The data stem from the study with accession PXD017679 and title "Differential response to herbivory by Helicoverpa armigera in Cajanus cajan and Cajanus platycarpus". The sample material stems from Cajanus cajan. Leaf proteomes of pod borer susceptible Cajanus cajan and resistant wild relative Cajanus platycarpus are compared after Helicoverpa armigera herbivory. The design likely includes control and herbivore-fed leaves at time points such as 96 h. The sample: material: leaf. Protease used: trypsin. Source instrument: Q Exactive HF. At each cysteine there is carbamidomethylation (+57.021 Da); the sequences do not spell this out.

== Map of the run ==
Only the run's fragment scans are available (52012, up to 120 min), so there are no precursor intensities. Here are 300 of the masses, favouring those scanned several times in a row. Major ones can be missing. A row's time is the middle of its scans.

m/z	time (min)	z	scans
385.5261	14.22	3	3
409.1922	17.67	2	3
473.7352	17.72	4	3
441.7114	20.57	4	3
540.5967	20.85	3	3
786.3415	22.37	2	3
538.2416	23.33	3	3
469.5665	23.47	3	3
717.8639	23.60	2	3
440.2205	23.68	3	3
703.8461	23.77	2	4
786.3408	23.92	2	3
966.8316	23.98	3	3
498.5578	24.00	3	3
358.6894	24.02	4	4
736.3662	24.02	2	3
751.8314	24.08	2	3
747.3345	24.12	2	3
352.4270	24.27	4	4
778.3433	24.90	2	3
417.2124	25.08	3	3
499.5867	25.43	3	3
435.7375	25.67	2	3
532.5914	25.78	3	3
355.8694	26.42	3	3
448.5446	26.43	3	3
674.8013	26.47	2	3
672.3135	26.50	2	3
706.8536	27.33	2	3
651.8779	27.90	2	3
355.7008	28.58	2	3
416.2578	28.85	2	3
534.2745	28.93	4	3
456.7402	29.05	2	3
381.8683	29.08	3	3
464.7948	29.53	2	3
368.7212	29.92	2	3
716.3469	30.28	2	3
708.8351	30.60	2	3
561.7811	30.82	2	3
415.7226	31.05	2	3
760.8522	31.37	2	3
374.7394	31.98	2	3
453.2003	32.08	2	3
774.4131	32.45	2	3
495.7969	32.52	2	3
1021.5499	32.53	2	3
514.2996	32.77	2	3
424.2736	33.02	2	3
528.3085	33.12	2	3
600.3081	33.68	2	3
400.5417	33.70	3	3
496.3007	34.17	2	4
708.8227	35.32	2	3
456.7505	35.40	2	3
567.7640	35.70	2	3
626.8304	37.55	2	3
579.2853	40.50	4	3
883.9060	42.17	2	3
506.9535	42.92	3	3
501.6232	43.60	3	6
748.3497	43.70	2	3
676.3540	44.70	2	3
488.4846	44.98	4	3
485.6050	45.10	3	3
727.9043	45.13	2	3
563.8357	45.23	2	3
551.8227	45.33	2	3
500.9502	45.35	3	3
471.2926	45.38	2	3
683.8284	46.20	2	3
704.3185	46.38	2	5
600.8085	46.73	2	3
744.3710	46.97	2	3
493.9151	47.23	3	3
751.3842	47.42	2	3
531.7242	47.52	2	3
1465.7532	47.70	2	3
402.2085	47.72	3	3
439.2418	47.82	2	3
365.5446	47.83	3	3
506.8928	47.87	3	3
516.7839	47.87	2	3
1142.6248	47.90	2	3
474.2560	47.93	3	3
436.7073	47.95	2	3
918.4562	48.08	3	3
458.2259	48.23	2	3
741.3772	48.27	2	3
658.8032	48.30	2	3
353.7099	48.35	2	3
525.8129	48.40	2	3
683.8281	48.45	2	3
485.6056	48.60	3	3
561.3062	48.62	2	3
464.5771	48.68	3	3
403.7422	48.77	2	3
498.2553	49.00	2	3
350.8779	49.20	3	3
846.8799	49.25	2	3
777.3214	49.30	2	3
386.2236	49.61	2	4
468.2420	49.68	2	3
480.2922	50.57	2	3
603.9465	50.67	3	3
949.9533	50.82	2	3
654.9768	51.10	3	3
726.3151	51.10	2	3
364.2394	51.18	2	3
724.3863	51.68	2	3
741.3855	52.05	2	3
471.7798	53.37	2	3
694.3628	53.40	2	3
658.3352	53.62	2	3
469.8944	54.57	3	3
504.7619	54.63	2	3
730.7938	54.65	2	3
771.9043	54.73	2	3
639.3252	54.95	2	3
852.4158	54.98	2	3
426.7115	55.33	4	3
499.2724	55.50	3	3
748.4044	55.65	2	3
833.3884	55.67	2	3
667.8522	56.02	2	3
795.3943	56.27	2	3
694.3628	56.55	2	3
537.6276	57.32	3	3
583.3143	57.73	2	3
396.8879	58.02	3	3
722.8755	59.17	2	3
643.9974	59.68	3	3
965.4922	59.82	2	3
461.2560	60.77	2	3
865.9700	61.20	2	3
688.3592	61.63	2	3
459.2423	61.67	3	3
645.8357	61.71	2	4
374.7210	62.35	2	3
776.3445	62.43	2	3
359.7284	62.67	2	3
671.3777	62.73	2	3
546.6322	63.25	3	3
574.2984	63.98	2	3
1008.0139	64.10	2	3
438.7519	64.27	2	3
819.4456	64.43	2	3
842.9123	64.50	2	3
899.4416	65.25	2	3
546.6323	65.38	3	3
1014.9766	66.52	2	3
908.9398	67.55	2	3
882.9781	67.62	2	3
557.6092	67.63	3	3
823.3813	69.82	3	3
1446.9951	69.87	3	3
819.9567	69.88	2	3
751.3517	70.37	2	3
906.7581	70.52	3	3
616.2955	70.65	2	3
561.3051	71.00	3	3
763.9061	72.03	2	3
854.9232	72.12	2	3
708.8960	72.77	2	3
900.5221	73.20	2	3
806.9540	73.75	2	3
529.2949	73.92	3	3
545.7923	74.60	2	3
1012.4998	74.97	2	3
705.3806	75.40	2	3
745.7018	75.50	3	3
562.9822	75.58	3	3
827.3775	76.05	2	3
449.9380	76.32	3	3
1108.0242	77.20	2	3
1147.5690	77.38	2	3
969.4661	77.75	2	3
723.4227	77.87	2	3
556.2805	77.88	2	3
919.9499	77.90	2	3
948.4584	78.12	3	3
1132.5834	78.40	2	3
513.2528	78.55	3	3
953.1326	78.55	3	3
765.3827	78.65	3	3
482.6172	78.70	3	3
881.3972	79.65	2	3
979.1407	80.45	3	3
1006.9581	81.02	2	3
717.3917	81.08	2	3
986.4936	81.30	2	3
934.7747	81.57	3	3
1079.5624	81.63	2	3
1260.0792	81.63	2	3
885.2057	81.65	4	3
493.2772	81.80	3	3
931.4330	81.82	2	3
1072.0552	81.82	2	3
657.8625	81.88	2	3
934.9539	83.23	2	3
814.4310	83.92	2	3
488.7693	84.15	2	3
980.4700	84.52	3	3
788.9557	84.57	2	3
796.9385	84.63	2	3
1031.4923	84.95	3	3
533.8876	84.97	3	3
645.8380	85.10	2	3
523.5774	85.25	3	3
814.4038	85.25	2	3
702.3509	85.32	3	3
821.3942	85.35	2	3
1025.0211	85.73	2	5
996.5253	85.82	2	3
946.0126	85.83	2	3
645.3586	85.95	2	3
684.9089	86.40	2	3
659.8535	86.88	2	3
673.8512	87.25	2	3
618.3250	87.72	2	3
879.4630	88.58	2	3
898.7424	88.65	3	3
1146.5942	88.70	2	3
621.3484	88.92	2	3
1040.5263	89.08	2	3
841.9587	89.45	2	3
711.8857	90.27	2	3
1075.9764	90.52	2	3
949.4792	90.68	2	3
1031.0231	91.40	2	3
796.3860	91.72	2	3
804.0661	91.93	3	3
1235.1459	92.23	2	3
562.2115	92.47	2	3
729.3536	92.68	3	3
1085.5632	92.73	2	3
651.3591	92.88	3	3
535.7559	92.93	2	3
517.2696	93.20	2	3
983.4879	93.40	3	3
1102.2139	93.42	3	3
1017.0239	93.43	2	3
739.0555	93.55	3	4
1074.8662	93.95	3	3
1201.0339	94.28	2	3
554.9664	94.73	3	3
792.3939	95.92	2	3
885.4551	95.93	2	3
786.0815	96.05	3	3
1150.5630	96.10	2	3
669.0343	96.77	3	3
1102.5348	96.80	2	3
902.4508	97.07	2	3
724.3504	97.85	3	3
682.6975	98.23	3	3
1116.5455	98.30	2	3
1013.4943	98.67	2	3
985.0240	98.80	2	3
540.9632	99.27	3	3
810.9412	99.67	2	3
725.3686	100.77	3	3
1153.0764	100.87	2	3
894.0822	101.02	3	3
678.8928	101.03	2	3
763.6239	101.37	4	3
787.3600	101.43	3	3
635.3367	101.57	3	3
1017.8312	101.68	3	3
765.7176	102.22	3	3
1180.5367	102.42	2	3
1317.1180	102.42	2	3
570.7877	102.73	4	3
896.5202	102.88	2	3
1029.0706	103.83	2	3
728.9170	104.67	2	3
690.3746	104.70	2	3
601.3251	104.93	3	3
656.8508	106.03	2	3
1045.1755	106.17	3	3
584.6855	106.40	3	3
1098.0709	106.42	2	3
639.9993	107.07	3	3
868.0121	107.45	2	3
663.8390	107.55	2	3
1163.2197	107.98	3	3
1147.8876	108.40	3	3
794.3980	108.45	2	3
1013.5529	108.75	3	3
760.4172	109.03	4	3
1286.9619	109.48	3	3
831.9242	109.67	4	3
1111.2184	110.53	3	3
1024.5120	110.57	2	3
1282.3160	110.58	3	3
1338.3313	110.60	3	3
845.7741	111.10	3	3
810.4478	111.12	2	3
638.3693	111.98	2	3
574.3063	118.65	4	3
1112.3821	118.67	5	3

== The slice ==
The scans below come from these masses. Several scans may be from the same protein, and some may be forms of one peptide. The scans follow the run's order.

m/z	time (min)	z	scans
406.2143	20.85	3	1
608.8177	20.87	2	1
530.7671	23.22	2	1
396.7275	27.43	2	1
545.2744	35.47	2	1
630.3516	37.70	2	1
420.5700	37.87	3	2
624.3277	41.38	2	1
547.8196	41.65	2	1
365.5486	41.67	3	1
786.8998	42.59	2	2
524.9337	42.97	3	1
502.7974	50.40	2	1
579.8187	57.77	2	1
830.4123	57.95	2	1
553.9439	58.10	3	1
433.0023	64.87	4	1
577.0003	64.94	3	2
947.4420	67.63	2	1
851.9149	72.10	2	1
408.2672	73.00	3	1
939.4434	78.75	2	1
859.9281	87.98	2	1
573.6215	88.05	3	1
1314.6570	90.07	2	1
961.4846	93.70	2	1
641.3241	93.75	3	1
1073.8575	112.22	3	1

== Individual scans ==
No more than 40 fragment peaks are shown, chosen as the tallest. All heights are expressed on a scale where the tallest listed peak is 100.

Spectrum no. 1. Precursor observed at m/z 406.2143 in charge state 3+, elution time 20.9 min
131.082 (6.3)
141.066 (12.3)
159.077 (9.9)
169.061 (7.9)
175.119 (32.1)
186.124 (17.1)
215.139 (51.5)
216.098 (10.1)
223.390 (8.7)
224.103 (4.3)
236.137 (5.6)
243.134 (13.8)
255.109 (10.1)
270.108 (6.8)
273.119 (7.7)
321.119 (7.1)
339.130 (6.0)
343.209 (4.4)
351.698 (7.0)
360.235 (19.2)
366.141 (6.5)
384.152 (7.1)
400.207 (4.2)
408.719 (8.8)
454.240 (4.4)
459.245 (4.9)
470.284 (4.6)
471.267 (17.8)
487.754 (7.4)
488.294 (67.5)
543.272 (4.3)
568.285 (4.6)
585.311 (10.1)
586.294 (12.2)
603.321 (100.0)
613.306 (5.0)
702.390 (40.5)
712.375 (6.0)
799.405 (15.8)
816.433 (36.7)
Top candidate: LEGTNVDQGKR
Estimated confidence: confident
Identified fragments: 131.082 [internal GT-CO], 141.066 [internal GT-H2O], 159.077 [internal GT], 175.119 [y1], 186.124 [internal GK], 215.139 [a2], 216.098 [internal TN], 236.137 [y4-NH3²⁺], 243.134 [b2], 255.109 [internal GTN-H2O], 273.119 [internal GTN], 343.209 [y3-NH3], 351.698 [y6²⁺], 360.235 [y3], 400.207 [precursor-H2O³⁺], 408.719 [y7²⁺], 459.245 [y8²⁺], 470.284 [y4-H2O], 471.267 [y4-NH3], 487.754 [y9²⁺], 488.294 [y4], 543.272 [y10-H2O²⁺], 585.311 [y5-H2O], 586.294 [y5-NH3], 603.321 [y5], 702.390 [y6], 799.405 [y7-NH3], 816.433 [y7]

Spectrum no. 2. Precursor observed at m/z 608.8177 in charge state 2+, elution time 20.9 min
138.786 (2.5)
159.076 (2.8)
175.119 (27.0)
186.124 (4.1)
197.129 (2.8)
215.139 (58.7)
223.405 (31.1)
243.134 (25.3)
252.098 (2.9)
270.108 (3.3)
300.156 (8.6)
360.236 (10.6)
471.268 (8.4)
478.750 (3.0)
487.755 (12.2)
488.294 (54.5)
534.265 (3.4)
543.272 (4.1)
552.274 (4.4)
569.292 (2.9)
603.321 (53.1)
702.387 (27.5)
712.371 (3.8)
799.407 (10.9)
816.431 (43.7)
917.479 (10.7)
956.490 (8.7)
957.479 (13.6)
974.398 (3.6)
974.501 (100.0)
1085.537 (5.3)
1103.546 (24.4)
Same neutral mass as scan 1, at another charge and at about the same time. Recurring here: that scan's b2, y1, y3, y4, y5, y6, y7 and y9²⁺.
Top candidate: LEGTNVDQGKR
Estimated confidence: confident
Identified fragments: 159.076 [internal GT], 175.119 [y1], 186.124 [internal GK], 215.139 [a2], 243.134 [b2], 300.156 [b3], 360.236 [y3], 471.268 [y4-NH3], 478.750 [y9-H2O²⁺], 487.755 [y9²⁺], 488.294 [y4], 543.272 [y10-H2O²⁺], 552.274 [y10²⁺], 603.321 [y5], 702.387 [y6], 799.407 [y7-NH3], 816.431 [y7], 917.479 [y8], 956.490 [y9-H2O], 957.479 [y9-NH3], 974.501 [y9], 1085.537 [y10-H2O], 1103.546 [y10]

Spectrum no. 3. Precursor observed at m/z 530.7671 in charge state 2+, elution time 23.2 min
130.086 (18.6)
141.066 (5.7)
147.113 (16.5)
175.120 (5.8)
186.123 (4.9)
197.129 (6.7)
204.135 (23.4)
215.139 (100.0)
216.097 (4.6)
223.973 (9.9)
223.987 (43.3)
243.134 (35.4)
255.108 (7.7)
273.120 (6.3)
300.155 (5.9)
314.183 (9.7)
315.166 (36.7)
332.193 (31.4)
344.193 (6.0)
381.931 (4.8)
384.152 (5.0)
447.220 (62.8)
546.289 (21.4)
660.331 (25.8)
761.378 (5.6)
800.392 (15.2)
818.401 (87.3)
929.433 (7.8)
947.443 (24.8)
Against scan 2, this peptide measures about 156.10 Da lighter. Recurring here: scan 2's b2 and b3. Shifted by that mass: that scan's y3 to 204.135 (y2 here), y4 to 332.193 (y3 here), y5 to 447.220 (y4 here), y6 to 546.289 (y5 here), y7 to 660.331 (y6 here).
Top candidate: LEGTNVDQGK
Estimated confidence: confident
Identified fragments: 130.086 [y1-NH3], 147.113 [y1], 186.123 [y2-H2O], 204.135 [y2], 215.139 [a2], 216.097 [internal TN], 243.134 [b2], 255.108 [internal GTN-H2O], 273.120 [internal GTN], 300.155 [b3], 314.183 [y3-H2O], 315.166 [y3-NH3], 332.193 [y3], 447.220 [y4], 546.289 [y5], 660.331 [y6], 761.378 [y7], 800.392 [y8-H2O], 818.401 [y8], 929.433 [y9-H2O], 947.443 [y9]

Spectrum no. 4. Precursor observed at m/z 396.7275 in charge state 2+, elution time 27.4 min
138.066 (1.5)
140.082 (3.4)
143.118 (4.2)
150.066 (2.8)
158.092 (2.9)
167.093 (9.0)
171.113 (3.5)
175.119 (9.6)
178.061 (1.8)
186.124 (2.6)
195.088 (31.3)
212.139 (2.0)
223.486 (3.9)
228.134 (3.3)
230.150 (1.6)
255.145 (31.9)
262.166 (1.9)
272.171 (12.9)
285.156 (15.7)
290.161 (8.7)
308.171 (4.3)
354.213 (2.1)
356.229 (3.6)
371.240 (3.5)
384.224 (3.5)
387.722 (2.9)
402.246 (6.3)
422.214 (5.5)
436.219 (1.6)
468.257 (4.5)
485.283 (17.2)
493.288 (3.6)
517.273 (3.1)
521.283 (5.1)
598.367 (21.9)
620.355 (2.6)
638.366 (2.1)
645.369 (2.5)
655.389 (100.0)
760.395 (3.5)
Top candidate: HGINVPR
Estimated confidence: confident
Identified fragments: 143.118 [internal GI-CO], 158.092 [y1-NH3], 167.093 [a2], 171.113 [internal GI], 175.119 [y1], 195.088 [b2], 228.134 [internal IN], 255.145 [y2-NH3], 272.171 [y2], 285.156 [internal GIN], 290.161 [b3-H2O], 308.171 [b3], 354.213 [y3-NH3], 371.240 [y3], 384.224 [internal GINV], 387.722 [precursor-H2O²⁺], 422.214 [b4], 468.257 [y4-NH3], 485.283 [y4], 493.288 [a5], 521.283 [b5], 598.367 [y5], 638.366 [y6-NH3], 655.389 [y6]

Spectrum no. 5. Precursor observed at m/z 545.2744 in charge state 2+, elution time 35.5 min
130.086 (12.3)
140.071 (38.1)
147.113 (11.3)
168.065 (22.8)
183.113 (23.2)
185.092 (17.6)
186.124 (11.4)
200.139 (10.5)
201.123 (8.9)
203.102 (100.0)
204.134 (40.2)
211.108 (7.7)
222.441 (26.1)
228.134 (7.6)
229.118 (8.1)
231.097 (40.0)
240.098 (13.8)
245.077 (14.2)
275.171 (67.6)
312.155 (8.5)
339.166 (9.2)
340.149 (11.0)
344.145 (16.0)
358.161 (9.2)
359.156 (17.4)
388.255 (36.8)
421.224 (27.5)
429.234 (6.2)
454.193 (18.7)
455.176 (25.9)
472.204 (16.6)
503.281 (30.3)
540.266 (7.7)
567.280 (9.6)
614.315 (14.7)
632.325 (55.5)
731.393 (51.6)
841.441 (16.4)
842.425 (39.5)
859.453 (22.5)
Top candidate: TEQVEDIAGK
Estimated confidence: confident
Identified fragments: 130.086 [y1-NH3], 147.113 [y1], 186.124 [y2-H2O], 200.139 [internal QV-CO], 201.123 [internal VE-CO], 203.102 [a2], 204.134 [y2], 211.108 [internal VE-H2O], 228.134 [internal QV], 229.118 [internal VE], 231.097 [b2], 245.077 [internal ED], 275.171 [y3], 340.149 [internal EDI-H2O], 344.145 [internal VED], 358.161 [internal EDI], 359.156 [b3], 388.255 [y4], 421.224 [y8-H2O²⁺], 472.204 [internal QVED], 503.281 [y5], 614.315 [y6-H2O], 632.325 [y6], 731.393 [y7], 841.441 [y8-H2O], 842.425 [y8-NH3], 859.453 [y8]

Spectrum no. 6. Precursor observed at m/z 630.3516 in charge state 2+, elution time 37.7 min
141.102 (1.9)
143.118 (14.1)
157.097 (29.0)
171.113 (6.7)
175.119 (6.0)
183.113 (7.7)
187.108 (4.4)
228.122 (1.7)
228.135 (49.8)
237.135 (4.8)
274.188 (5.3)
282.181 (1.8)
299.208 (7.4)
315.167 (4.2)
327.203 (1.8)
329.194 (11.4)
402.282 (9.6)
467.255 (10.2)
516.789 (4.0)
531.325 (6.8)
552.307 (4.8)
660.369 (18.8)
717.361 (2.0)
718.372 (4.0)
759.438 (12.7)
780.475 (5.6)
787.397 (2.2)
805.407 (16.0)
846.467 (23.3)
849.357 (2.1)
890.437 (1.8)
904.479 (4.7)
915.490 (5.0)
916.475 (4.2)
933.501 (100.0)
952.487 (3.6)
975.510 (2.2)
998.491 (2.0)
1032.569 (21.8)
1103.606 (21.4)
Top candidate: GVAVSSVEEVRK
Estimated confidence: confident
Identified fragments: 143.118 [internal VA-CO], 157.097 [b2], 171.113 [internal VA], 187.108 [internal VS], 228.135 [b3], 299.208 [a4], 327.203 [b4], 402.282 [y3], 467.255 [y8²⁺], 516.789 [y9²⁺], 531.325 [y4], 552.307 [y10²⁺], 660.369 [y5], 759.438 [y6], 846.467 [y7], 915.490 [y8-H2O], 916.475 [y8-NH3], 933.501 [y8], 1032.569 [y9], 1103.606 [y10]

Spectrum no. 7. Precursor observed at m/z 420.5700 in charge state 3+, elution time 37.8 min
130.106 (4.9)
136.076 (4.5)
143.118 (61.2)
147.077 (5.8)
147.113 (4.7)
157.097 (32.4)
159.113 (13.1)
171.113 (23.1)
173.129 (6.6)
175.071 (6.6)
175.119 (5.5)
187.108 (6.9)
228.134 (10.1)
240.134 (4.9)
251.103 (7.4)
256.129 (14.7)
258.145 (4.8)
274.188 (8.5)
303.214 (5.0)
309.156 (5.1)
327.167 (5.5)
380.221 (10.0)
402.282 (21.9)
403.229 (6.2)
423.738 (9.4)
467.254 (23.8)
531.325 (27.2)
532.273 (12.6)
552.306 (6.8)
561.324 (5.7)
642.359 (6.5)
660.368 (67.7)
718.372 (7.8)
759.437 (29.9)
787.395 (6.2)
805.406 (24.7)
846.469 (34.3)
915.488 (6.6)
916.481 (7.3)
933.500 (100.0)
The same neutral mass as scan 6, in a different charge state and at about the same time. The peaks in common include scan 6's y3, y4, y5, y6, y7, y8, y8²⁺ and y10²⁺.
Top candidate: GVAVSSVEEVRK
Estimated confidence: confident
Identified fragments: 143.118 [internal VA-CO], 147.077 [internal SS-CO], 147.113 [y1], 157.097 [b2], 159.113 [internal VS-CO], 171.113 [internal VA], 175.071 [internal SS], 187.108 [internal VS], 228.134 [b3], 240.134 [internal AVS-H2O], 258.145 [internal AVS], 303.214 [y2], 380.221 [y6²⁺], 402.282 [y3], 423.738 [y7²⁺], 467.254 [y8²⁺], 531.325 [y4], 552.306 [y10²⁺], 642.359 [y5-H2O], 660.368 [y5], 759.437 [y6], 846.469 [y7], 915.488 [y8-H2O], 916.481 [y8-NH3], 933.500 [y8]

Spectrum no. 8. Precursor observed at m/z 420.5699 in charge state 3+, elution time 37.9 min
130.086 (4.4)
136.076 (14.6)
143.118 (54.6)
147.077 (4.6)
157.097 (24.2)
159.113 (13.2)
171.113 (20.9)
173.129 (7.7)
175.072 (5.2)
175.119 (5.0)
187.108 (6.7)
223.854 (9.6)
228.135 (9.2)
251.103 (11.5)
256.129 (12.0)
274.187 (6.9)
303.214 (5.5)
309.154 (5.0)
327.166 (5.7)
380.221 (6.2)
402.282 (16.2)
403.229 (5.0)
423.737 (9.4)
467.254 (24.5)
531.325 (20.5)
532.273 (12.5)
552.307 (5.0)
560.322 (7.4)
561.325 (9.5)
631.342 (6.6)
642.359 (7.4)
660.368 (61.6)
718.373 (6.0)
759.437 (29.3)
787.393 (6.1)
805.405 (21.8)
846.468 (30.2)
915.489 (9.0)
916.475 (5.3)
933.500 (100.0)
The same precursor as scan 7 and at about the same time. Shared peaks include that scan's y5, y6, y6²⁺, y7, y7²⁺, y8, y8²⁺ and y10²⁺.
Top candidate: GVAVSSVEEVRK
Estimated confidence: confident
Identified fragments: 130.086 [y1-NH3], 143.118 [internal VA-CO], 147.077 [internal SS-CO], 157.097 [b2], 159.113 [internal VS-CO], 171.113 [internal VA], 175.072 [internal SS], 187.108 [internal VS], 228.135 [b3], 303.214 [y2], 380.221 [y6²⁺], 402.282 [y3], 423.737 [y7²⁺], 467.254 [y8²⁺], 531.325 [y4], 552.307 [y10²⁺], 642.359 [y5-H2O], 660.368 [y5], 759.437 [y6], 846.468 [y7], 915.489 [y8-H2O], 916.475 [y8-NH3], 933.500 [y8]

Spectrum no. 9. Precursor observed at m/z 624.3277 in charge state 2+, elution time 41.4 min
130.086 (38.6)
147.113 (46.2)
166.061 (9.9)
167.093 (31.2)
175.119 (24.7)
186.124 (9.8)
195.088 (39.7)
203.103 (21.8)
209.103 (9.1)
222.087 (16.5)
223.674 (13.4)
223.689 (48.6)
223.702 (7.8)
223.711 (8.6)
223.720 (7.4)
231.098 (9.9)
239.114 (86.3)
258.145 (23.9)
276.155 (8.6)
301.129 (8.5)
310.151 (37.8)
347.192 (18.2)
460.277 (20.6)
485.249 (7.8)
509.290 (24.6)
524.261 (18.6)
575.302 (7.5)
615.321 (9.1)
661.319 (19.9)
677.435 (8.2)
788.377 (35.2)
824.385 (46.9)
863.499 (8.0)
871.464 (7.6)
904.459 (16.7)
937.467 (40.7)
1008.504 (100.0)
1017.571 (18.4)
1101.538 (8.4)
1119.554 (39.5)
Top candidate: KGGTSIEDLAEK
Estimated confidence: confident
Identified fragments: 130.086 [y1-NH3], 147.113 [y1], 186.124 [b2], 258.145 [y2-H2O], 276.155 [y2], 347.192 [y3], 460.277 [y4], 575.302 [y5], 615.321 [precursor-H2O²⁺], 788.377 [b8], 904.459 [y8], 1101.538 [b11], 1119.554 [y11]
Another precursor seems to contribute: THAIYHWYR [z=2] - 175.119 [y1], 239.114 [b2], 310.151 [b3], 524.261 [y3], 661.319 [y4], 824.385 [y5], 937.467 [y6], 1008.504 [y7]

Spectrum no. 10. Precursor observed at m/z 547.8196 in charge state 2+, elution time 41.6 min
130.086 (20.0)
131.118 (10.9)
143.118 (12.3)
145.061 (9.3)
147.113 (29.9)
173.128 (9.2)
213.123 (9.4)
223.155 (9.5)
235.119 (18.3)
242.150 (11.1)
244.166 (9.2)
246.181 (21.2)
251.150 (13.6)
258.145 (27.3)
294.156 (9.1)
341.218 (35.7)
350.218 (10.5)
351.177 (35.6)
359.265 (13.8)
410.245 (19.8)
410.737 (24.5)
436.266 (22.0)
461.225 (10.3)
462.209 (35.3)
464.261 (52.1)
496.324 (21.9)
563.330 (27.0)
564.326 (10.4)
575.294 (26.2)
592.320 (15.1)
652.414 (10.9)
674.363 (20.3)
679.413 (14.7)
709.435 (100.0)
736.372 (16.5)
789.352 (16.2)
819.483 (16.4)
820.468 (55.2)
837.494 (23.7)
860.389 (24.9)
Top candidate: SGLQGGVHIVK
Estimated confidence: confident
Identified fragments: 130.086 [y1-NH3], 145.061 [b2], 147.113 [y1], 223.155 [internal HI-CO], 242.150 [internal LQ], 246.181 [y2], 251.150 [internal HI], 258.145 [b3], 294.156 [internal GVH], 350.218 [internal VHI], 351.177 [internal GGVH], 359.265 [y3], 410.737 [y8-NH3²⁺], 496.324 [y4], 652.414 [y6], 709.435 [y7], 736.372 [b8], 820.468 [y8-NH3], 837.494 [y8]

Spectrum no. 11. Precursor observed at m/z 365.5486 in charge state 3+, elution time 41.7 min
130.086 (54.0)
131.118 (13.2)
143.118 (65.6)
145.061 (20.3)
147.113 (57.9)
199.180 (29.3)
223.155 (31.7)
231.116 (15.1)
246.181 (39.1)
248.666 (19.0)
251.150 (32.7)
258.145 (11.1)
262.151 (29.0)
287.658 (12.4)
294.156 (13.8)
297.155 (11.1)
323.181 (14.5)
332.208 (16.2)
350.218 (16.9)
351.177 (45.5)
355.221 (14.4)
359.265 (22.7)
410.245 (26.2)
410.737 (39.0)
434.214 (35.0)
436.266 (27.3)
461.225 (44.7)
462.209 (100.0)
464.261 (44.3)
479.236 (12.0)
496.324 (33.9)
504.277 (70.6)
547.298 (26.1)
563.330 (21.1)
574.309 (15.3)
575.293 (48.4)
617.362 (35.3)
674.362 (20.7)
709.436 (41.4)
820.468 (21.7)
The same neutral mass as scan 10, in a different charge state and at about the same time. Recurring here: scan 10's b2, b3, y1, y2, y3, y4 and y7.
Top candidate: SGLQGGVHIVK
Estimated confidence: confident
Identified fragments: 130.086 [y1-NH3], 145.061 [b2], 147.113 [y1], 246.181 [y2], 248.666 [y4²⁺], 258.145 [b3], 294.156 [internal GVH], 350.218 [internal VHI], 351.177 [internal GGVH], 355.221 [y7²⁺], 359.265 [y3], 410.737 [y8-NH3²⁺], 496.324 [y4], 709.436 [y7], 820.468 [y8-NH3]

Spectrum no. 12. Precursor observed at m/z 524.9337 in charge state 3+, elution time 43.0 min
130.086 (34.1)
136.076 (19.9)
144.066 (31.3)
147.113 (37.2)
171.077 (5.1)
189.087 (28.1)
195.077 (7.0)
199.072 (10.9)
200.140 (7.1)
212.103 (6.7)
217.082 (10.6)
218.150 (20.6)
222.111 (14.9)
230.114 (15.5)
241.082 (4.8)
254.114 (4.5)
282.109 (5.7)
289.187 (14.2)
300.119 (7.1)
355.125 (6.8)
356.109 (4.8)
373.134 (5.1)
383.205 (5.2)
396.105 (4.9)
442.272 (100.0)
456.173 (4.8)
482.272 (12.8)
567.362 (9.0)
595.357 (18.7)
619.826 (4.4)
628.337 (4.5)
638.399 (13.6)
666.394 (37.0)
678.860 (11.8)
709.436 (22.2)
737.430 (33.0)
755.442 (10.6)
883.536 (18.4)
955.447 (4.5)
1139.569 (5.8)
Top candidate: DTTQEDPREVIAAK
Estimated confidence: probable
Identified fragments: 130.086 [y1-NH3], 147.113 [y1], 189.087 [a2], 199.072 [b2-H2O], 200.140 [y2-H2O], 212.103 [internal TQ-H2O], 217.082 [b2], 218.150 [y2], 230.114 [internal TQ], 289.187 [y3], 300.119 [b3-H2O], 355.125 [internal QED-H2O], 373.134 [internal QED], 383.205 [internal PRE], 442.272 [y8²⁺], 482.272 [internal PREV], 595.357 [internal PREVI], 619.826 [y11-NH3²⁺], 628.337 [y11²⁺], 666.394 [internal PREVIA], 678.860 [y12²⁺], 883.536 [y8]

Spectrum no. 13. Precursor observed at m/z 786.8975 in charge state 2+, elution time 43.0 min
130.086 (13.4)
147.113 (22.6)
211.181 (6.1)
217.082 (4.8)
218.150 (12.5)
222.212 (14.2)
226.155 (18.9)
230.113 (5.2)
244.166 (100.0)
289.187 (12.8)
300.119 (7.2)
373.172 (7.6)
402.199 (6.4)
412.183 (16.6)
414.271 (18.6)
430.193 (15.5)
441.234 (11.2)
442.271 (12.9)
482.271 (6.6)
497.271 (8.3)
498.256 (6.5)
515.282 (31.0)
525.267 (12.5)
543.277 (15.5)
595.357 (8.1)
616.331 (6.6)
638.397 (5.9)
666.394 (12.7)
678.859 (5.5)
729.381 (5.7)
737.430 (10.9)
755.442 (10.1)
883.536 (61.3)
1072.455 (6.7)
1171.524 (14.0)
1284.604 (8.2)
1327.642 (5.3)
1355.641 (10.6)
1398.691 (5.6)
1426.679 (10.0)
The same neutral mass as scan 12, at another charge and at about the same time. Shared peaks include that scan's b2, y1, y2, y3, y8, y8²⁺ and y12²⁺.
Top candidate: DTTQEDPREVIAAK
Estimated confidence: confident
Identified fragments: 130.086 [y1-NH3], 147.113 [y1], 217.082 [b2], 218.150 [y2], 289.187 [y3], 300.119 [b3-H2O], 442.271 [y8²⁺], 482.271 [internal PREV], 595.357 [internal PREVI], 666.394 [internal PREVIA], 678.859 [y12²⁺], 729.381 [y13²⁺], 883.536 [y8], 1072.455 [b9], 1171.524 [b10], 1284.604 [b11], 1327.642 [a12], 1355.641 [b12], 1398.691 [a13], 1426.679 [b13]

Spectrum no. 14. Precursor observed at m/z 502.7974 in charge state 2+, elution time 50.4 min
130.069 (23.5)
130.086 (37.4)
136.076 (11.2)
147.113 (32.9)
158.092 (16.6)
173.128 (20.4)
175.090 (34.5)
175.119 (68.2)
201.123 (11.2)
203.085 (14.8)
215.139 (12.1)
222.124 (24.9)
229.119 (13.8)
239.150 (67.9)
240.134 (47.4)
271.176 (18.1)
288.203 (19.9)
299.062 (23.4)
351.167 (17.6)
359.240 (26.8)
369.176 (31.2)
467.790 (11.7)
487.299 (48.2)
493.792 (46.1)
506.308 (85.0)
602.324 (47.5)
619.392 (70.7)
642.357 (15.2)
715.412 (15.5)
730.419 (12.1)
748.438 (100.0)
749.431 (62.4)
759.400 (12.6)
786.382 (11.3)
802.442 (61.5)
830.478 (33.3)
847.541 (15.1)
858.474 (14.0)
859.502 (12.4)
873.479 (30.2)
Top candidate: QKEIFALR
Estimated confidence: confident
Identified fragments: 158.092 [y1-NH3], 175.119 [y1], 239.150 [b2-H2O], 240.134 [b2-NH3], 271.176 [y2-NH3], 288.203 [y2], 359.240 [y3], 369.176 [b3-NH3], 493.792 [precursor-H2O²⁺], 506.308 [y4], 619.392 [y5], 730.419 [y6-H2O], 748.438 [y6], 830.478 [b7], 859.502 [y7-NH3]
Another precursor seems to contribute: MASIDAQLR [z=2] - 203.085 [b2], 487.299 [y4], 602.324 [y5], 715.412 [y6], 802.442 [y7], 873.479 [y8]

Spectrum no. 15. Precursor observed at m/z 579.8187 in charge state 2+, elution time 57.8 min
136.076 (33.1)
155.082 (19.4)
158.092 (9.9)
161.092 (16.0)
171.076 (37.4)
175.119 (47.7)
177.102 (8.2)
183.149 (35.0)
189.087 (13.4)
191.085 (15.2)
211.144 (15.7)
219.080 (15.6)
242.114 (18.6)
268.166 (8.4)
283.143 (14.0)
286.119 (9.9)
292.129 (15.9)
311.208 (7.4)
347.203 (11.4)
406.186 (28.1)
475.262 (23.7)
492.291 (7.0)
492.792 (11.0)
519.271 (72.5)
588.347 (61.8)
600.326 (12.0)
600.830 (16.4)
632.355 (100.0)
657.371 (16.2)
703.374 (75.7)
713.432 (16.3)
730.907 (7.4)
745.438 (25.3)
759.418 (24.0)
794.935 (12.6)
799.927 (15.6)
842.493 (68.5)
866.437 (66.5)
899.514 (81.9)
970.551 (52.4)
Top candidate: TSAGPIIIACR
Estimated confidence: confident
Identified fragments: 155.082 [internal GP], 158.092 [y1-NH3], 161.092 [a2], 171.076 [b2-H2O], 175.119 [y1], 183.149 [internal PI-CO], 189.087 [b2], 211.144 [internal PI], 242.114 [b3-H2O], 268.166 [internal GPI], 406.186 [y3], 519.271 [y4], 632.355 [y5], 745.438 [y6], 842.493 [y7], 899.514 [y8], 970.551 [y9]

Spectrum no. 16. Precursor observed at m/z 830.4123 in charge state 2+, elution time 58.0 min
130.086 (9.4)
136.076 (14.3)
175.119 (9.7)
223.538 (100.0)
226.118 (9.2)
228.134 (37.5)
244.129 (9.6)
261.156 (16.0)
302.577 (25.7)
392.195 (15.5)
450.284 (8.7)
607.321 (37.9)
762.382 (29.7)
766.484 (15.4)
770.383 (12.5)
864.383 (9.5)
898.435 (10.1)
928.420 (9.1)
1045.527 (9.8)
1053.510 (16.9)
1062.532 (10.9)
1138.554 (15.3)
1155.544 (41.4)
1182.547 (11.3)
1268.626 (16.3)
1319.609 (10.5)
Top candidate: LNIHEYQGAELMNK
Estimated confidence: confident
Identified fragments: 130.086 [y1-NH3], 136.076 [immonium Y], 228.134 [b2], 244.129 [y2-NH3], 261.156 [y2], 392.195 [y3], 607.321 [b5], 762.382 [y7], 770.383 [b6], 898.435 [b7], 1053.510 [y9], 1155.544 [b10], 1182.547 [y10], 1268.626 [b11], 1319.609 [y11]

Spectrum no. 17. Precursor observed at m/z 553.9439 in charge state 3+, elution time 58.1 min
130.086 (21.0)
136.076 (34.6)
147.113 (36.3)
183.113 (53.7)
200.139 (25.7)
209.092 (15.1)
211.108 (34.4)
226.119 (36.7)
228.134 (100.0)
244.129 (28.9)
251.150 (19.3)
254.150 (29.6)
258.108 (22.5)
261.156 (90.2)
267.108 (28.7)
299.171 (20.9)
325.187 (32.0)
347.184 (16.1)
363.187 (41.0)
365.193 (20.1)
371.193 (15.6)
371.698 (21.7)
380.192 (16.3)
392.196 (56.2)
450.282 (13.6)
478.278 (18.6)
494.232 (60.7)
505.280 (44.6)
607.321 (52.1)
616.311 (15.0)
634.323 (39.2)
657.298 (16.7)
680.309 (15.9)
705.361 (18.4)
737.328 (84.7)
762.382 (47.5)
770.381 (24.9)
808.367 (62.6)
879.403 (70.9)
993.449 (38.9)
Same neutral mass as scan 16, in a different charge state and at about the same time. Shared peaks include that scan's b2, b5, b6, y2, y3 and y7.
Top candidate: LNIHEYQGAELMNK
Estimated confidence: confident
Identified fragments: 130.086 [y1-NH3], 136.076 [immonium Y], 147.113 [y1], 200.139 [a2], 211.108 [b2-NH3], 228.134 [b2], 244.129 [y2-NH3], 251.150 [internal IH], 258.108 [internal GAE], 261.156 [y2], 267.108 [internal HE], 365.193 [internal NIH], 371.193 [internal GAEL], 380.192 [internal IHE], 392.196 [y3], 450.282 [a4], 478.278 [b4], 505.280 [y4], 607.321 [b5], 616.311 [y5-H2O], 634.323 [y5], 705.361 [y6], 762.382 [y7], 770.381 [b6]

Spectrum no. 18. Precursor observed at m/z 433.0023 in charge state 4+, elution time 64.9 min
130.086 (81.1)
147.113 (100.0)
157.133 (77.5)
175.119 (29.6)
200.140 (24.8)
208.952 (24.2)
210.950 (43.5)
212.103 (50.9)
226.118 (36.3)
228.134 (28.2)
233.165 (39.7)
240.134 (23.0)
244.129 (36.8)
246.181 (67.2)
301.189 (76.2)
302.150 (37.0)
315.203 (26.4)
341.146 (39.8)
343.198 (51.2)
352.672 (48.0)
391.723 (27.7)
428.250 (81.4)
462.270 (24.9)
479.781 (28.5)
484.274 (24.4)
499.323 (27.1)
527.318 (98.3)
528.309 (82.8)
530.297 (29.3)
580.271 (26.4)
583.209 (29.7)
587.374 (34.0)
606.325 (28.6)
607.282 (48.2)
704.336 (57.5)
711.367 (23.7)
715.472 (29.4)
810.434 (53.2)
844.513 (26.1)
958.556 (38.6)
Top candidate: AIKDVFPNEKELVVK
Estimated confidence: confident
Identified fragments: 130.086 [y1-NH3], 147.113 [y1], 157.133 [a2], 212.103 [internal PN], 244.129 [internal KD], 246.181 [y2], 341.146 [internal PNE], 343.198 [internal KDV], 428.250 [b4], 479.781 [y8²⁺], 499.323 [a5], 527.318 [b5], 528.309 [y9²⁺], 587.374 [y5], 711.367 [internal PNEKEL], 715.472 [y6], 844.513 [y7], 958.556 [y8]

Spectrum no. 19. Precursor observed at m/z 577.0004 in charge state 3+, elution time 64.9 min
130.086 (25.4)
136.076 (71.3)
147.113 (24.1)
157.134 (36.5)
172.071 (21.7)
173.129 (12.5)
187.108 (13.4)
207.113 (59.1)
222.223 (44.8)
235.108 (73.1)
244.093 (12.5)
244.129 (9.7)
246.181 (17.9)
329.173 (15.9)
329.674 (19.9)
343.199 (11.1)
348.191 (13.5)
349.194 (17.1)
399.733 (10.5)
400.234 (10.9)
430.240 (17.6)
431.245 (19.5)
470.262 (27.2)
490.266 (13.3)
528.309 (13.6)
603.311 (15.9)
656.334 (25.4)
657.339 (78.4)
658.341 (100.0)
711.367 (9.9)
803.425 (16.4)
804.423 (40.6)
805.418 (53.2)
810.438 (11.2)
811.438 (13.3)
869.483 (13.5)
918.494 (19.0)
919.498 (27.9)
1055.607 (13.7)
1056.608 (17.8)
The same neutral mass as scan 18, at another charge and at about the same time. Shared peaks include scan 18's y1, y2 and y9²⁺.
Top candidate: AIKDVFPNEKELVVK
Estimated confidence: probable
Identified fragments: 130.086 [y1-NH3], 147.113 [y1], 157.134 [a2], 173.129 [y3²⁺], 246.181 [y2], 528.309 [y9²⁺], 1055.607 [y9], 1056.608 [y9 M+1]

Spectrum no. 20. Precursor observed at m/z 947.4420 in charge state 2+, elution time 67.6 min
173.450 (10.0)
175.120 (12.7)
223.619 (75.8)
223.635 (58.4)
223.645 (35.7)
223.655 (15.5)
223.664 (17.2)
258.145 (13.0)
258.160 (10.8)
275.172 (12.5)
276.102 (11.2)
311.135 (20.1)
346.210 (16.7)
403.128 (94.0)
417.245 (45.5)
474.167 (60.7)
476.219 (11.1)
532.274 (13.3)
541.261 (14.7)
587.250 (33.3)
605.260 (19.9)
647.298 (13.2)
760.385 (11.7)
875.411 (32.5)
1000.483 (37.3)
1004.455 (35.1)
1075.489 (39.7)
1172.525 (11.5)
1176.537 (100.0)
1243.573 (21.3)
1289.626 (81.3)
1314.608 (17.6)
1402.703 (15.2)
Top candidate: ESGM[Oxidation]ALITAEDLDDAAQK
Estimated confidence: confident
Identified fragments: 258.145 [y2-NH3], 275.172 [y2], 276.102 [internal GM[Oxidation]A], 346.210 [y3], 403.128 [b4-H2O], 417.245 [y4], 474.167 [b5-H2O], 532.274 [y5], 541.261 [b6-CH4SO], 587.250 [b6-H2O], 605.260 [b6], 647.298 [y6], 760.385 [y7], 875.411 [y8], 1004.455 [y9], 1075.489 [y10], 1176.537 [y11], 1289.626 [y12], 1402.703 [y13]

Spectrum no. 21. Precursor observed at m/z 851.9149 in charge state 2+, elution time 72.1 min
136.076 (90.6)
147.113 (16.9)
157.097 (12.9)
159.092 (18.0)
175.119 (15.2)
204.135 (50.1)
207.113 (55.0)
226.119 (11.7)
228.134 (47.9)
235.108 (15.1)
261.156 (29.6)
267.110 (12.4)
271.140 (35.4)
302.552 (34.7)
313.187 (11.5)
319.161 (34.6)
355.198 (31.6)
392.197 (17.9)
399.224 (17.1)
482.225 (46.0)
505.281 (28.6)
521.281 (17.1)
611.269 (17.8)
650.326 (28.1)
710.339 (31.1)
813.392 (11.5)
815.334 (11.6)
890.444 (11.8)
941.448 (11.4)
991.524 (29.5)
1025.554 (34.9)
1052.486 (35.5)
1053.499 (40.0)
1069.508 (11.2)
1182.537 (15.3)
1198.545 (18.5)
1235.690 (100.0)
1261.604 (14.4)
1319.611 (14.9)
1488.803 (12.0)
Compared with scan 16, this peptide measures about 43.01 Da heavier. The peaks in common include scan 16's y2, y3, y9, y10 and y11. Shifted by that mass: that scan's b2 to 271.140, b5 to 650.326, b6 to 813.392, b7 to 941.448, b10 to 1198.545.
Top candidate: [Carbamyl]-LNIHEYQGAELMNK
Estimated confidence: likely
Identified fragments: 136.076 [immonium Y], 147.113 [y1], 157.097 [b1], 228.134 [internal NI], 261.156 [y2], 267.110 [internal HE], 271.140 [b2], 392.197 [y3], 505.281 [y4], 521.281 [b4], 650.326 [b5], 813.392 [b6], 890.444 [y8], 941.448 [b7], 1052.486 [b9-NH3], 1053.499 [y9], 1069.508 [b9], 1182.537 [y10], 1198.545 [b10], 1319.611 [y11]

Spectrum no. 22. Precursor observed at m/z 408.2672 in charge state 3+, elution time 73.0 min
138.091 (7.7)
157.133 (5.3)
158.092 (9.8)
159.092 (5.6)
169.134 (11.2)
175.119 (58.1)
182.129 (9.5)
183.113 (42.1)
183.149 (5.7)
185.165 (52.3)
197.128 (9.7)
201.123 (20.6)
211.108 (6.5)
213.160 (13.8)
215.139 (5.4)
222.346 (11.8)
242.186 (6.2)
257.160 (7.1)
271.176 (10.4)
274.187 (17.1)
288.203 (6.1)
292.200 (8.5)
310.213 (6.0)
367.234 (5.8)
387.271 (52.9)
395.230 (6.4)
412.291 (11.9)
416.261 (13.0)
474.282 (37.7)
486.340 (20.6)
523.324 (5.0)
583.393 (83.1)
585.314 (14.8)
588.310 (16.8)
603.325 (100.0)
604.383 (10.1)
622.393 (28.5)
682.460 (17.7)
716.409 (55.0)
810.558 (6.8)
Top candidate: EVALKVPVIVR
Estimated confidence: confident
Identified fragments: 158.092 [y1-NH3], 169.134 [internal VP-CO], 175.119 [y1], 185.165 [internal VI-CO], 197.128 [internal VP], 201.123 [a2], 211.108 [b2-H2O], 213.160 [internal VI], 242.186 [internal LK], 257.160 [y2-NH3], 274.187 [y2], 292.200 [y5²⁺], 310.213 [internal PVI], 387.271 [y3], 395.230 [b4-H2O], 412.291 [internal VALK], 486.340 [y4], 523.324 [b5-H2O], 583.393 [y5], 622.393 [b6-H2O], 682.460 [y6], 810.558 [y7]

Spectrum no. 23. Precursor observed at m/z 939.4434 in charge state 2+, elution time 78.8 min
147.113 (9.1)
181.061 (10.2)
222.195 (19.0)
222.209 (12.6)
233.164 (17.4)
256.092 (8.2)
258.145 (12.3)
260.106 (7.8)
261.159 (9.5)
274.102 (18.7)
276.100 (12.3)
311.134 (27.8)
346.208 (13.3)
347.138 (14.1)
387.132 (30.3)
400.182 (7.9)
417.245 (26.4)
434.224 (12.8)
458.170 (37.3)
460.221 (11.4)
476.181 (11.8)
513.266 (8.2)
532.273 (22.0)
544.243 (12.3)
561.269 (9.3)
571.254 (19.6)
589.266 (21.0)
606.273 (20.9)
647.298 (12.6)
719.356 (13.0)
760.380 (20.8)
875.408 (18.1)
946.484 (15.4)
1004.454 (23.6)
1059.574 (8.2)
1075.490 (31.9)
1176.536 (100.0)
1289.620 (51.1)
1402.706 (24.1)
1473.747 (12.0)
Against scan 20, the neutral mass is about 16.00 Da lighter. Recurring here: that scan's y6, y7, y8, y9, y10, y11, y12 and y13. Shifted by that mass: that scan's b6 to 589.266.
Top candidate: ESGMALITAEDLDDAAQK
Estimated confidence: confident
Identified fragments: 147.113 [y1], 256.092 [b3-H2O], 258.145 [y2-NH3], 260.106 [internal GMA], 274.102 [b3], 276.100 [internal SGM], 346.208 [y3], 347.138 [internal SGMA], 387.132 [b4-H2O], 417.245 [y4], 458.170 [b5-H2O], 476.181 [b5], 532.273 [y5], 561.269 [a6], 571.254 [b6-H2O], 589.266 [b6], 647.298 [y6], 760.380 [y7], 875.408 [y8], 1004.454 [y9], 1075.490 [y10], 1176.536 [y11], 1289.620 [y12], 1402.706 [y13], 1473.747 [y14]

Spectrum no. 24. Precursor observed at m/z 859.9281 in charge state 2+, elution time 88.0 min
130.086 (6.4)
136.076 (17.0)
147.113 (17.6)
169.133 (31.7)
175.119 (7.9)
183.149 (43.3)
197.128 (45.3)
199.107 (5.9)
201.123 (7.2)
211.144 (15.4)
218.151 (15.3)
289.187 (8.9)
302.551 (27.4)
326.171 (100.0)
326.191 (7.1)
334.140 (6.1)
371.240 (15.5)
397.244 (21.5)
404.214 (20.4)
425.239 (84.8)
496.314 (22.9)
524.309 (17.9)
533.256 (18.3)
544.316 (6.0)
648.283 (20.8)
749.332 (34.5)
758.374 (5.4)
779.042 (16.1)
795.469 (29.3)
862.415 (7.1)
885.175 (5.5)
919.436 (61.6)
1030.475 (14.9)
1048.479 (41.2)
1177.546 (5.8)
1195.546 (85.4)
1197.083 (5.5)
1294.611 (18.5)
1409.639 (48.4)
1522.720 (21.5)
Top candidate: VPIDVFEGITDEDAAK
Estimated confidence: confident
Identified fragments: 130.086 [y1-NH3], 147.113 [y1], 169.133 [a2], 183.149 [internal PI-CO], 197.128 [b2], 201.123 [y2-NH3], 211.144 [internal PI], 218.151 [y2], 289.187 [y3], 326.171 [internal PID], 334.140 [internal FEG], 397.244 [a4], 404.214 [y4], 425.239 [b4], 496.314 [a5], 524.309 [b5], 533.256 [y5], 648.283 [y6], 749.332 [y7], 862.415 [y8], 919.436 [y9], 1030.475 [y10-H2O], 1048.479 [y10], 1177.546 [y11-H2O], 1195.546 [y11], 1294.611 [y12], 1409.639 [y13], 1522.720 [y14]

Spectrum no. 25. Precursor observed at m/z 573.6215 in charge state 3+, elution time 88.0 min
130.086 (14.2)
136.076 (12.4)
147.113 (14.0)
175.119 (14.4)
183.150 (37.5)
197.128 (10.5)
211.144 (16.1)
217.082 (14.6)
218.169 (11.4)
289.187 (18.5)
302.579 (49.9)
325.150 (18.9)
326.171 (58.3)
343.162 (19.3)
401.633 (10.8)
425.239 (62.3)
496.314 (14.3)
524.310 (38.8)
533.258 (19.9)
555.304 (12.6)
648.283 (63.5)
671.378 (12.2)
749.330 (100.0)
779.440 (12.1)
Same neutral mass as scan 24, in a different charge state and at about the same time. Recurring here: scan 24's b2, b4, b5, y1, y3, y5, y6 and y7.
Top candidate: VPIDVFEGITDEDAAK
Estimated confidence: confident
Identified fragments: 130.086 [y1-NH3], 147.113 [y1], 183.150 [internal PI-CO], 197.128 [b2], 211.144 [internal PI], 217.082 [internal TD], 289.187 [y3], 326.171 [internal PID], 425.239 [b4], 496.314 [a5], 524.310 [b5], 533.258 [y5], 648.283 [y6], 671.378 [b6], 749.330 [y7]

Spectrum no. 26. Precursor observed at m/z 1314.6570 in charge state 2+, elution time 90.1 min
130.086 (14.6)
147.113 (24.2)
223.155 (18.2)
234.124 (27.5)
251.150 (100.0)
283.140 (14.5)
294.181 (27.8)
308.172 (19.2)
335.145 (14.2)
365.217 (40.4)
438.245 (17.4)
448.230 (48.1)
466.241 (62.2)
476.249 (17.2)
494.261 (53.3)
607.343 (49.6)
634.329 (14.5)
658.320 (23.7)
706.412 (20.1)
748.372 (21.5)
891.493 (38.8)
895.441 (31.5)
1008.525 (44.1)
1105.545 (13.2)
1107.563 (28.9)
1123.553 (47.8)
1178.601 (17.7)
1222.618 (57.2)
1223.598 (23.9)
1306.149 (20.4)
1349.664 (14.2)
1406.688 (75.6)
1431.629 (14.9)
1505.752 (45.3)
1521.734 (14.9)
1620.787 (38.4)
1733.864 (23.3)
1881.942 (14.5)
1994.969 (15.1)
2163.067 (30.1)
Top candidate: LHGGTPANFLDVGGNASEGQVIEAFK
Estimated confidence: confident
Identified fragments: 130.086 [y1-NH3], 147.113 [y1], 223.155 [a2], 251.150 [b2], 283.140 [internal PAN], 294.181 [y2], 308.172 [b3], 365.217 [y3], 438.245 [a5], 448.230 [b5-H2O], 466.241 [b5], 476.249 [y4-H2O], 494.261 [y4], 607.343 [y5], 634.329 [b7], 658.320 [internal PANFLD], 706.412 [y6], 748.372 [b8], 891.493 [y8], 895.441 [b9], 1008.525 [b10], 1105.545 [b11-H2O], 1107.563 [y10], 1123.553 [b11], 1178.601 [y11], 1222.618 [b12], 1306.149 [precursor-NH3²⁺], 1349.664 [y13], 1406.688 [y14], 1505.752 [y15], 1521.734 [b16], 1620.787 [y16], 1733.864 [y17], 1994.969 [y19], 2163.067 [y21]

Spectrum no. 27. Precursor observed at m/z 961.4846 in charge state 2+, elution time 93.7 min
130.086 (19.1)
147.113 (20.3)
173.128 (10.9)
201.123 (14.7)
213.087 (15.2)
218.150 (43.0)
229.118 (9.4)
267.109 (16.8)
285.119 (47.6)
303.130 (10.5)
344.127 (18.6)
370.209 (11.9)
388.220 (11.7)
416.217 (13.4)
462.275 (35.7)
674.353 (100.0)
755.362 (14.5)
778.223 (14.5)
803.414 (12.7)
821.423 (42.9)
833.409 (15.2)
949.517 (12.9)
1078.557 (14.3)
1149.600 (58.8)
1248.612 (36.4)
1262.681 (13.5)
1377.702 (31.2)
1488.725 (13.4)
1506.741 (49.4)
Top candidate: GGTSIEDLAEKFPDMIAK
Estimated confidence: confident
Identified fragments: 130.086 [y1-NH3], 147.113 [y1], 201.123 [y2-NH3], 213.087 [internal PD], 218.150 [y2], 229.118 [internal DL], 285.119 [b4-H2O], 303.130 [b4], 344.127 [internal PDM], 388.220 [a5], 416.217 [b5], 462.275 [y4], 674.353 [y6], 755.362 [b8-H2O], 803.414 [y7-H2O], 821.423 [y7], 949.517 [y8], 1078.557 [y9], 1149.600 [y10], 1248.612 [b12], 1262.681 [y11], 1377.702 [y12], 1506.741 [y13]

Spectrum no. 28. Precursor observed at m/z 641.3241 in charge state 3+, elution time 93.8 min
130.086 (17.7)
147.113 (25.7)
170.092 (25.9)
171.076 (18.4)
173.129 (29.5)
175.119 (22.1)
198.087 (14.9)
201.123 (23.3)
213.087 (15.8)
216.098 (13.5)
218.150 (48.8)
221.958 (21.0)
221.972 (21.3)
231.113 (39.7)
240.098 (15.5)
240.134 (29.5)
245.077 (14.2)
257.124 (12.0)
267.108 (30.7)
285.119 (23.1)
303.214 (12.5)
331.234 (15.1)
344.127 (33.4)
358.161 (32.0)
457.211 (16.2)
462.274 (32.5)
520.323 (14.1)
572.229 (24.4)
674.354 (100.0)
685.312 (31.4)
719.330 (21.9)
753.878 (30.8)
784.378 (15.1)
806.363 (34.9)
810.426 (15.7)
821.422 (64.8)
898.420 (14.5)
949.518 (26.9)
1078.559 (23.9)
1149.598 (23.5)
Same neutral mass as scan 27, in a different charge state and at about the same time. The peaks in common include that scan's y1, y2, y4, y6, y7, y8, y9 and y10.
Top candidate: GGTSIEDLAEKFPDMIAK
Estimated confidence: confident
Identified fragments: 130.086 [y1-NH3], 147.113 [y1], 198.087 [b3-H2O], 201.123 [y2-NH3], 213.087 [internal PD], 216.098 [b3], 218.150 [y2], 245.077 [internal ED], 285.119 [b4-H2O], 331.234 [y3], 344.127 [internal PDM], 358.161 [internal IED], 457.211 [internal PDMI], 462.274 [y4], 674.354 [y6], 753.878 [y13²⁺], 810.426 [y14²⁺], 821.422 [y7], 949.518 [y8], 1078.559 [y9], 1149.598 [y10]

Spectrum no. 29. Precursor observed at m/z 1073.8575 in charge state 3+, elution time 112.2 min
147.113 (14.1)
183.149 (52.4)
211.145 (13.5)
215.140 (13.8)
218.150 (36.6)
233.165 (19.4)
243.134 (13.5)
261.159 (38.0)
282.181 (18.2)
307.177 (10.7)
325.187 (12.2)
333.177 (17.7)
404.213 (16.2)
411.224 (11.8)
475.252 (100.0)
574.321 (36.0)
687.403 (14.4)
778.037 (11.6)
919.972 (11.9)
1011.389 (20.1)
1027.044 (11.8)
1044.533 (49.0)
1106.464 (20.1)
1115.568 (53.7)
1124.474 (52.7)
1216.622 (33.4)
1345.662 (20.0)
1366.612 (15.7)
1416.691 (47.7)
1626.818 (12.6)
Top candidate: LFVDCDCTLLEINPIAETADNQLVAADAK
Estimated confidence: confident
Identified fragments: 147.113 [y1], 183.149 [internal PI-CO], 211.145 [internal PI], 215.140 [internal TL], 218.150 [y2], 233.165 [a2], 243.134 [internal LE], 261.159 [b2], 282.181 [internal PIA], 325.187 [internal INP], 333.177 [y3], 404.213 [y4], 411.224 [internal PIAE], 475.252 [b4], 574.321 [y6], 687.403 [y7], 1011.389 [b8], 1044.533 [y10], 1106.464 [b9-H2O], 1115.568 [y11], 1124.474 [b9], 1216.622 [y12], 1345.662 [y13], 1366.612 [b11], 1416.691 [y14], 1626.818 [y16]

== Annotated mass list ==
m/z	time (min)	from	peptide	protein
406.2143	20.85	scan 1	LEGTNVDQGKR	Succinate--CoA ligase [ADP-forming] subunit beta, mitochondrial (A0A151U4C2)
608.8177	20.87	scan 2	LEGTNVDQGKR	Succinate--CoA ligase [ADP-forming] subunit beta, mitochondrial (A0A151U4C2)
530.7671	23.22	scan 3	LEGTNVDQGK	Succinate--CoA ligase [ADP-forming] subunit beta, mitochondrial (A0A151U4C2)
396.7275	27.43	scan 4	HGINVPR	Succinate--CoA ligase [ADP-forming] subunit beta, mitochondrial (A0A151U4C2)
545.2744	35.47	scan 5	TEQVEDIAGK	Succinate--CoA ligase [ADP-forming] subunit beta, mitochondrial (A0A151U4C2)
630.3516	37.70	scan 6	GVAVSSVEEVRK	Succinate--CoA ligase [ADP-forming] subunit beta, mitochondrial (A0A151U4C2)
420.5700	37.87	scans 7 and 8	GVAVSSVEEVRK	Succinate--CoA ligase [ADP-forming] subunit beta, mitochondrial (A0A151U4C2)
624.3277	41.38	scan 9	KGGTSIEDLAEK	Succinate--CoA ligase [ADP-forming] subunit beta, mitochondrial (A0A151U4C2)
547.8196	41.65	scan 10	SGLQGGVHIVK	Succinate--CoA ligase [ADP-forming] subunit beta, mitochondrial (A0A151U4C2)
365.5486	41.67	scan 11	SGLQGGVHIVK	Succinate--CoA ligase [ADP-forming] subunit beta, mitochondrial (A0A151U4C2)
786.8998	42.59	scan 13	DTTQEDPREVIAAK	Succinate--CoA ligase [ADP-forming] subunit beta, mitochondrial (A0A151U4C2)
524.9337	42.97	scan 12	DTTQEDPREVIAAK	Succinate--CoA ligase [ADP-forming] subunit beta, mitochondrial (A0A151U4C2)
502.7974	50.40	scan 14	QKEIFALR	Succinate--CoA ligase [ADP-forming] subunit beta, mitochondrial (A0A151U4C2)
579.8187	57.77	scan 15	TSAGPIIIACR	Succinate--CoA ligase [ADP-forming] subunit beta, mitochondrial (A0A151U4C2)
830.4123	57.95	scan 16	LNIHEYQGAELMNK	Succinate--CoA ligase [ADP-forming] subunit beta, mitochondrial (A0A151U4C2)
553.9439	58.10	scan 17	LNIHEYQGAELMNK	Succinate--CoA ligase [ADP-forming] subunit beta, mitochondrial (A0A151U4C2)
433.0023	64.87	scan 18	AIKDVFPNEKELVVK	Succinate--CoA ligase [ADP-forming] subunit beta, mitochondrial (A0A151U4C2)
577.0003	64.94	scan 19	AIKDVFPNEKELVVK	Succinate--CoA ligase [ADP-forming] subunit beta, mitochondrial (A0A151U4C2)
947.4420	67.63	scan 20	ESGM[Oxidation]ALITAEDLDDAAQK	Succinate--CoA ligase [ADP-forming] subunit beta, mitochondrial (A0A151U4C2)
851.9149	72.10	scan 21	[Carbamyl]-LNIHEYQGAELMNK (uncertain)	Succinate--CoA ligase [ADP-forming] subunit beta, mitochondrial (A0A151U4C2), if the peptide is right
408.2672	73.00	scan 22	EVALKVPVIVR	Succinate--CoA ligase [ADP-forming] subunit beta, mitochondrial (A0A151U4C2)
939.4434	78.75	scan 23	ESGMALITAEDLDDAAQK	Succinate--CoA ligase [ADP-forming] subunit beta, mitochondrial (A0A151U4C2)
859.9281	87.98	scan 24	VPIDVFEGITDEDAAK	Succinate--CoA ligase [ADP-forming] subunit beta, mitochondrial (A0A151U4C2)
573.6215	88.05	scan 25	VPIDVFEGITDEDAAK	Succinate--CoA ligase [ADP-forming] subunit beta, mitochondrial (A0A151U4C2)
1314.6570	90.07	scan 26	LHGGTPANFLDVGGNASEGQVIEAFK	Succinate--CoA ligase [ADP-forming] subunit beta, mitochondrial (A0A151U4C2)
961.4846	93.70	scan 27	GGTSIEDLAEKFPDMIAK	Succinate--CoA ligase [ADP-forming] subunit beta, mitochondrial (A0A151U4C2)
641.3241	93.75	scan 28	GGTSIEDLAEKFPDMIAK	Succinate--CoA ligase [ADP-forming] subunit beta, mitochondrial (A0A151U4C2)
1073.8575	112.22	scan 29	LFVDCDCTLLEINPIAETADNQLVAADAK	Succinate--CoA ligase [ADP-forming] subunit beta, mitochondrial (A0A151U4C2)

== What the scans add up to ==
- Scans 1, 2, 3, 4, 5, 6, 7, 8, 9, 10, 11, 12, 13, 14, 15, 16, 17, 18, 19, 20, 22, 23, 24, 25, 26, 27, 28 and 29: 18 peptides of Succinate--CoA ligase [ADP-forming] subunit beta, mitochondrial (KK1_006815, A0A151U4C2). These scans cover residues 28-75, 90-110, 152-197, 222-250, 261-282, 313-338, 373-394 and 398-415 of its 422 residues. Scan 21 may belong here too.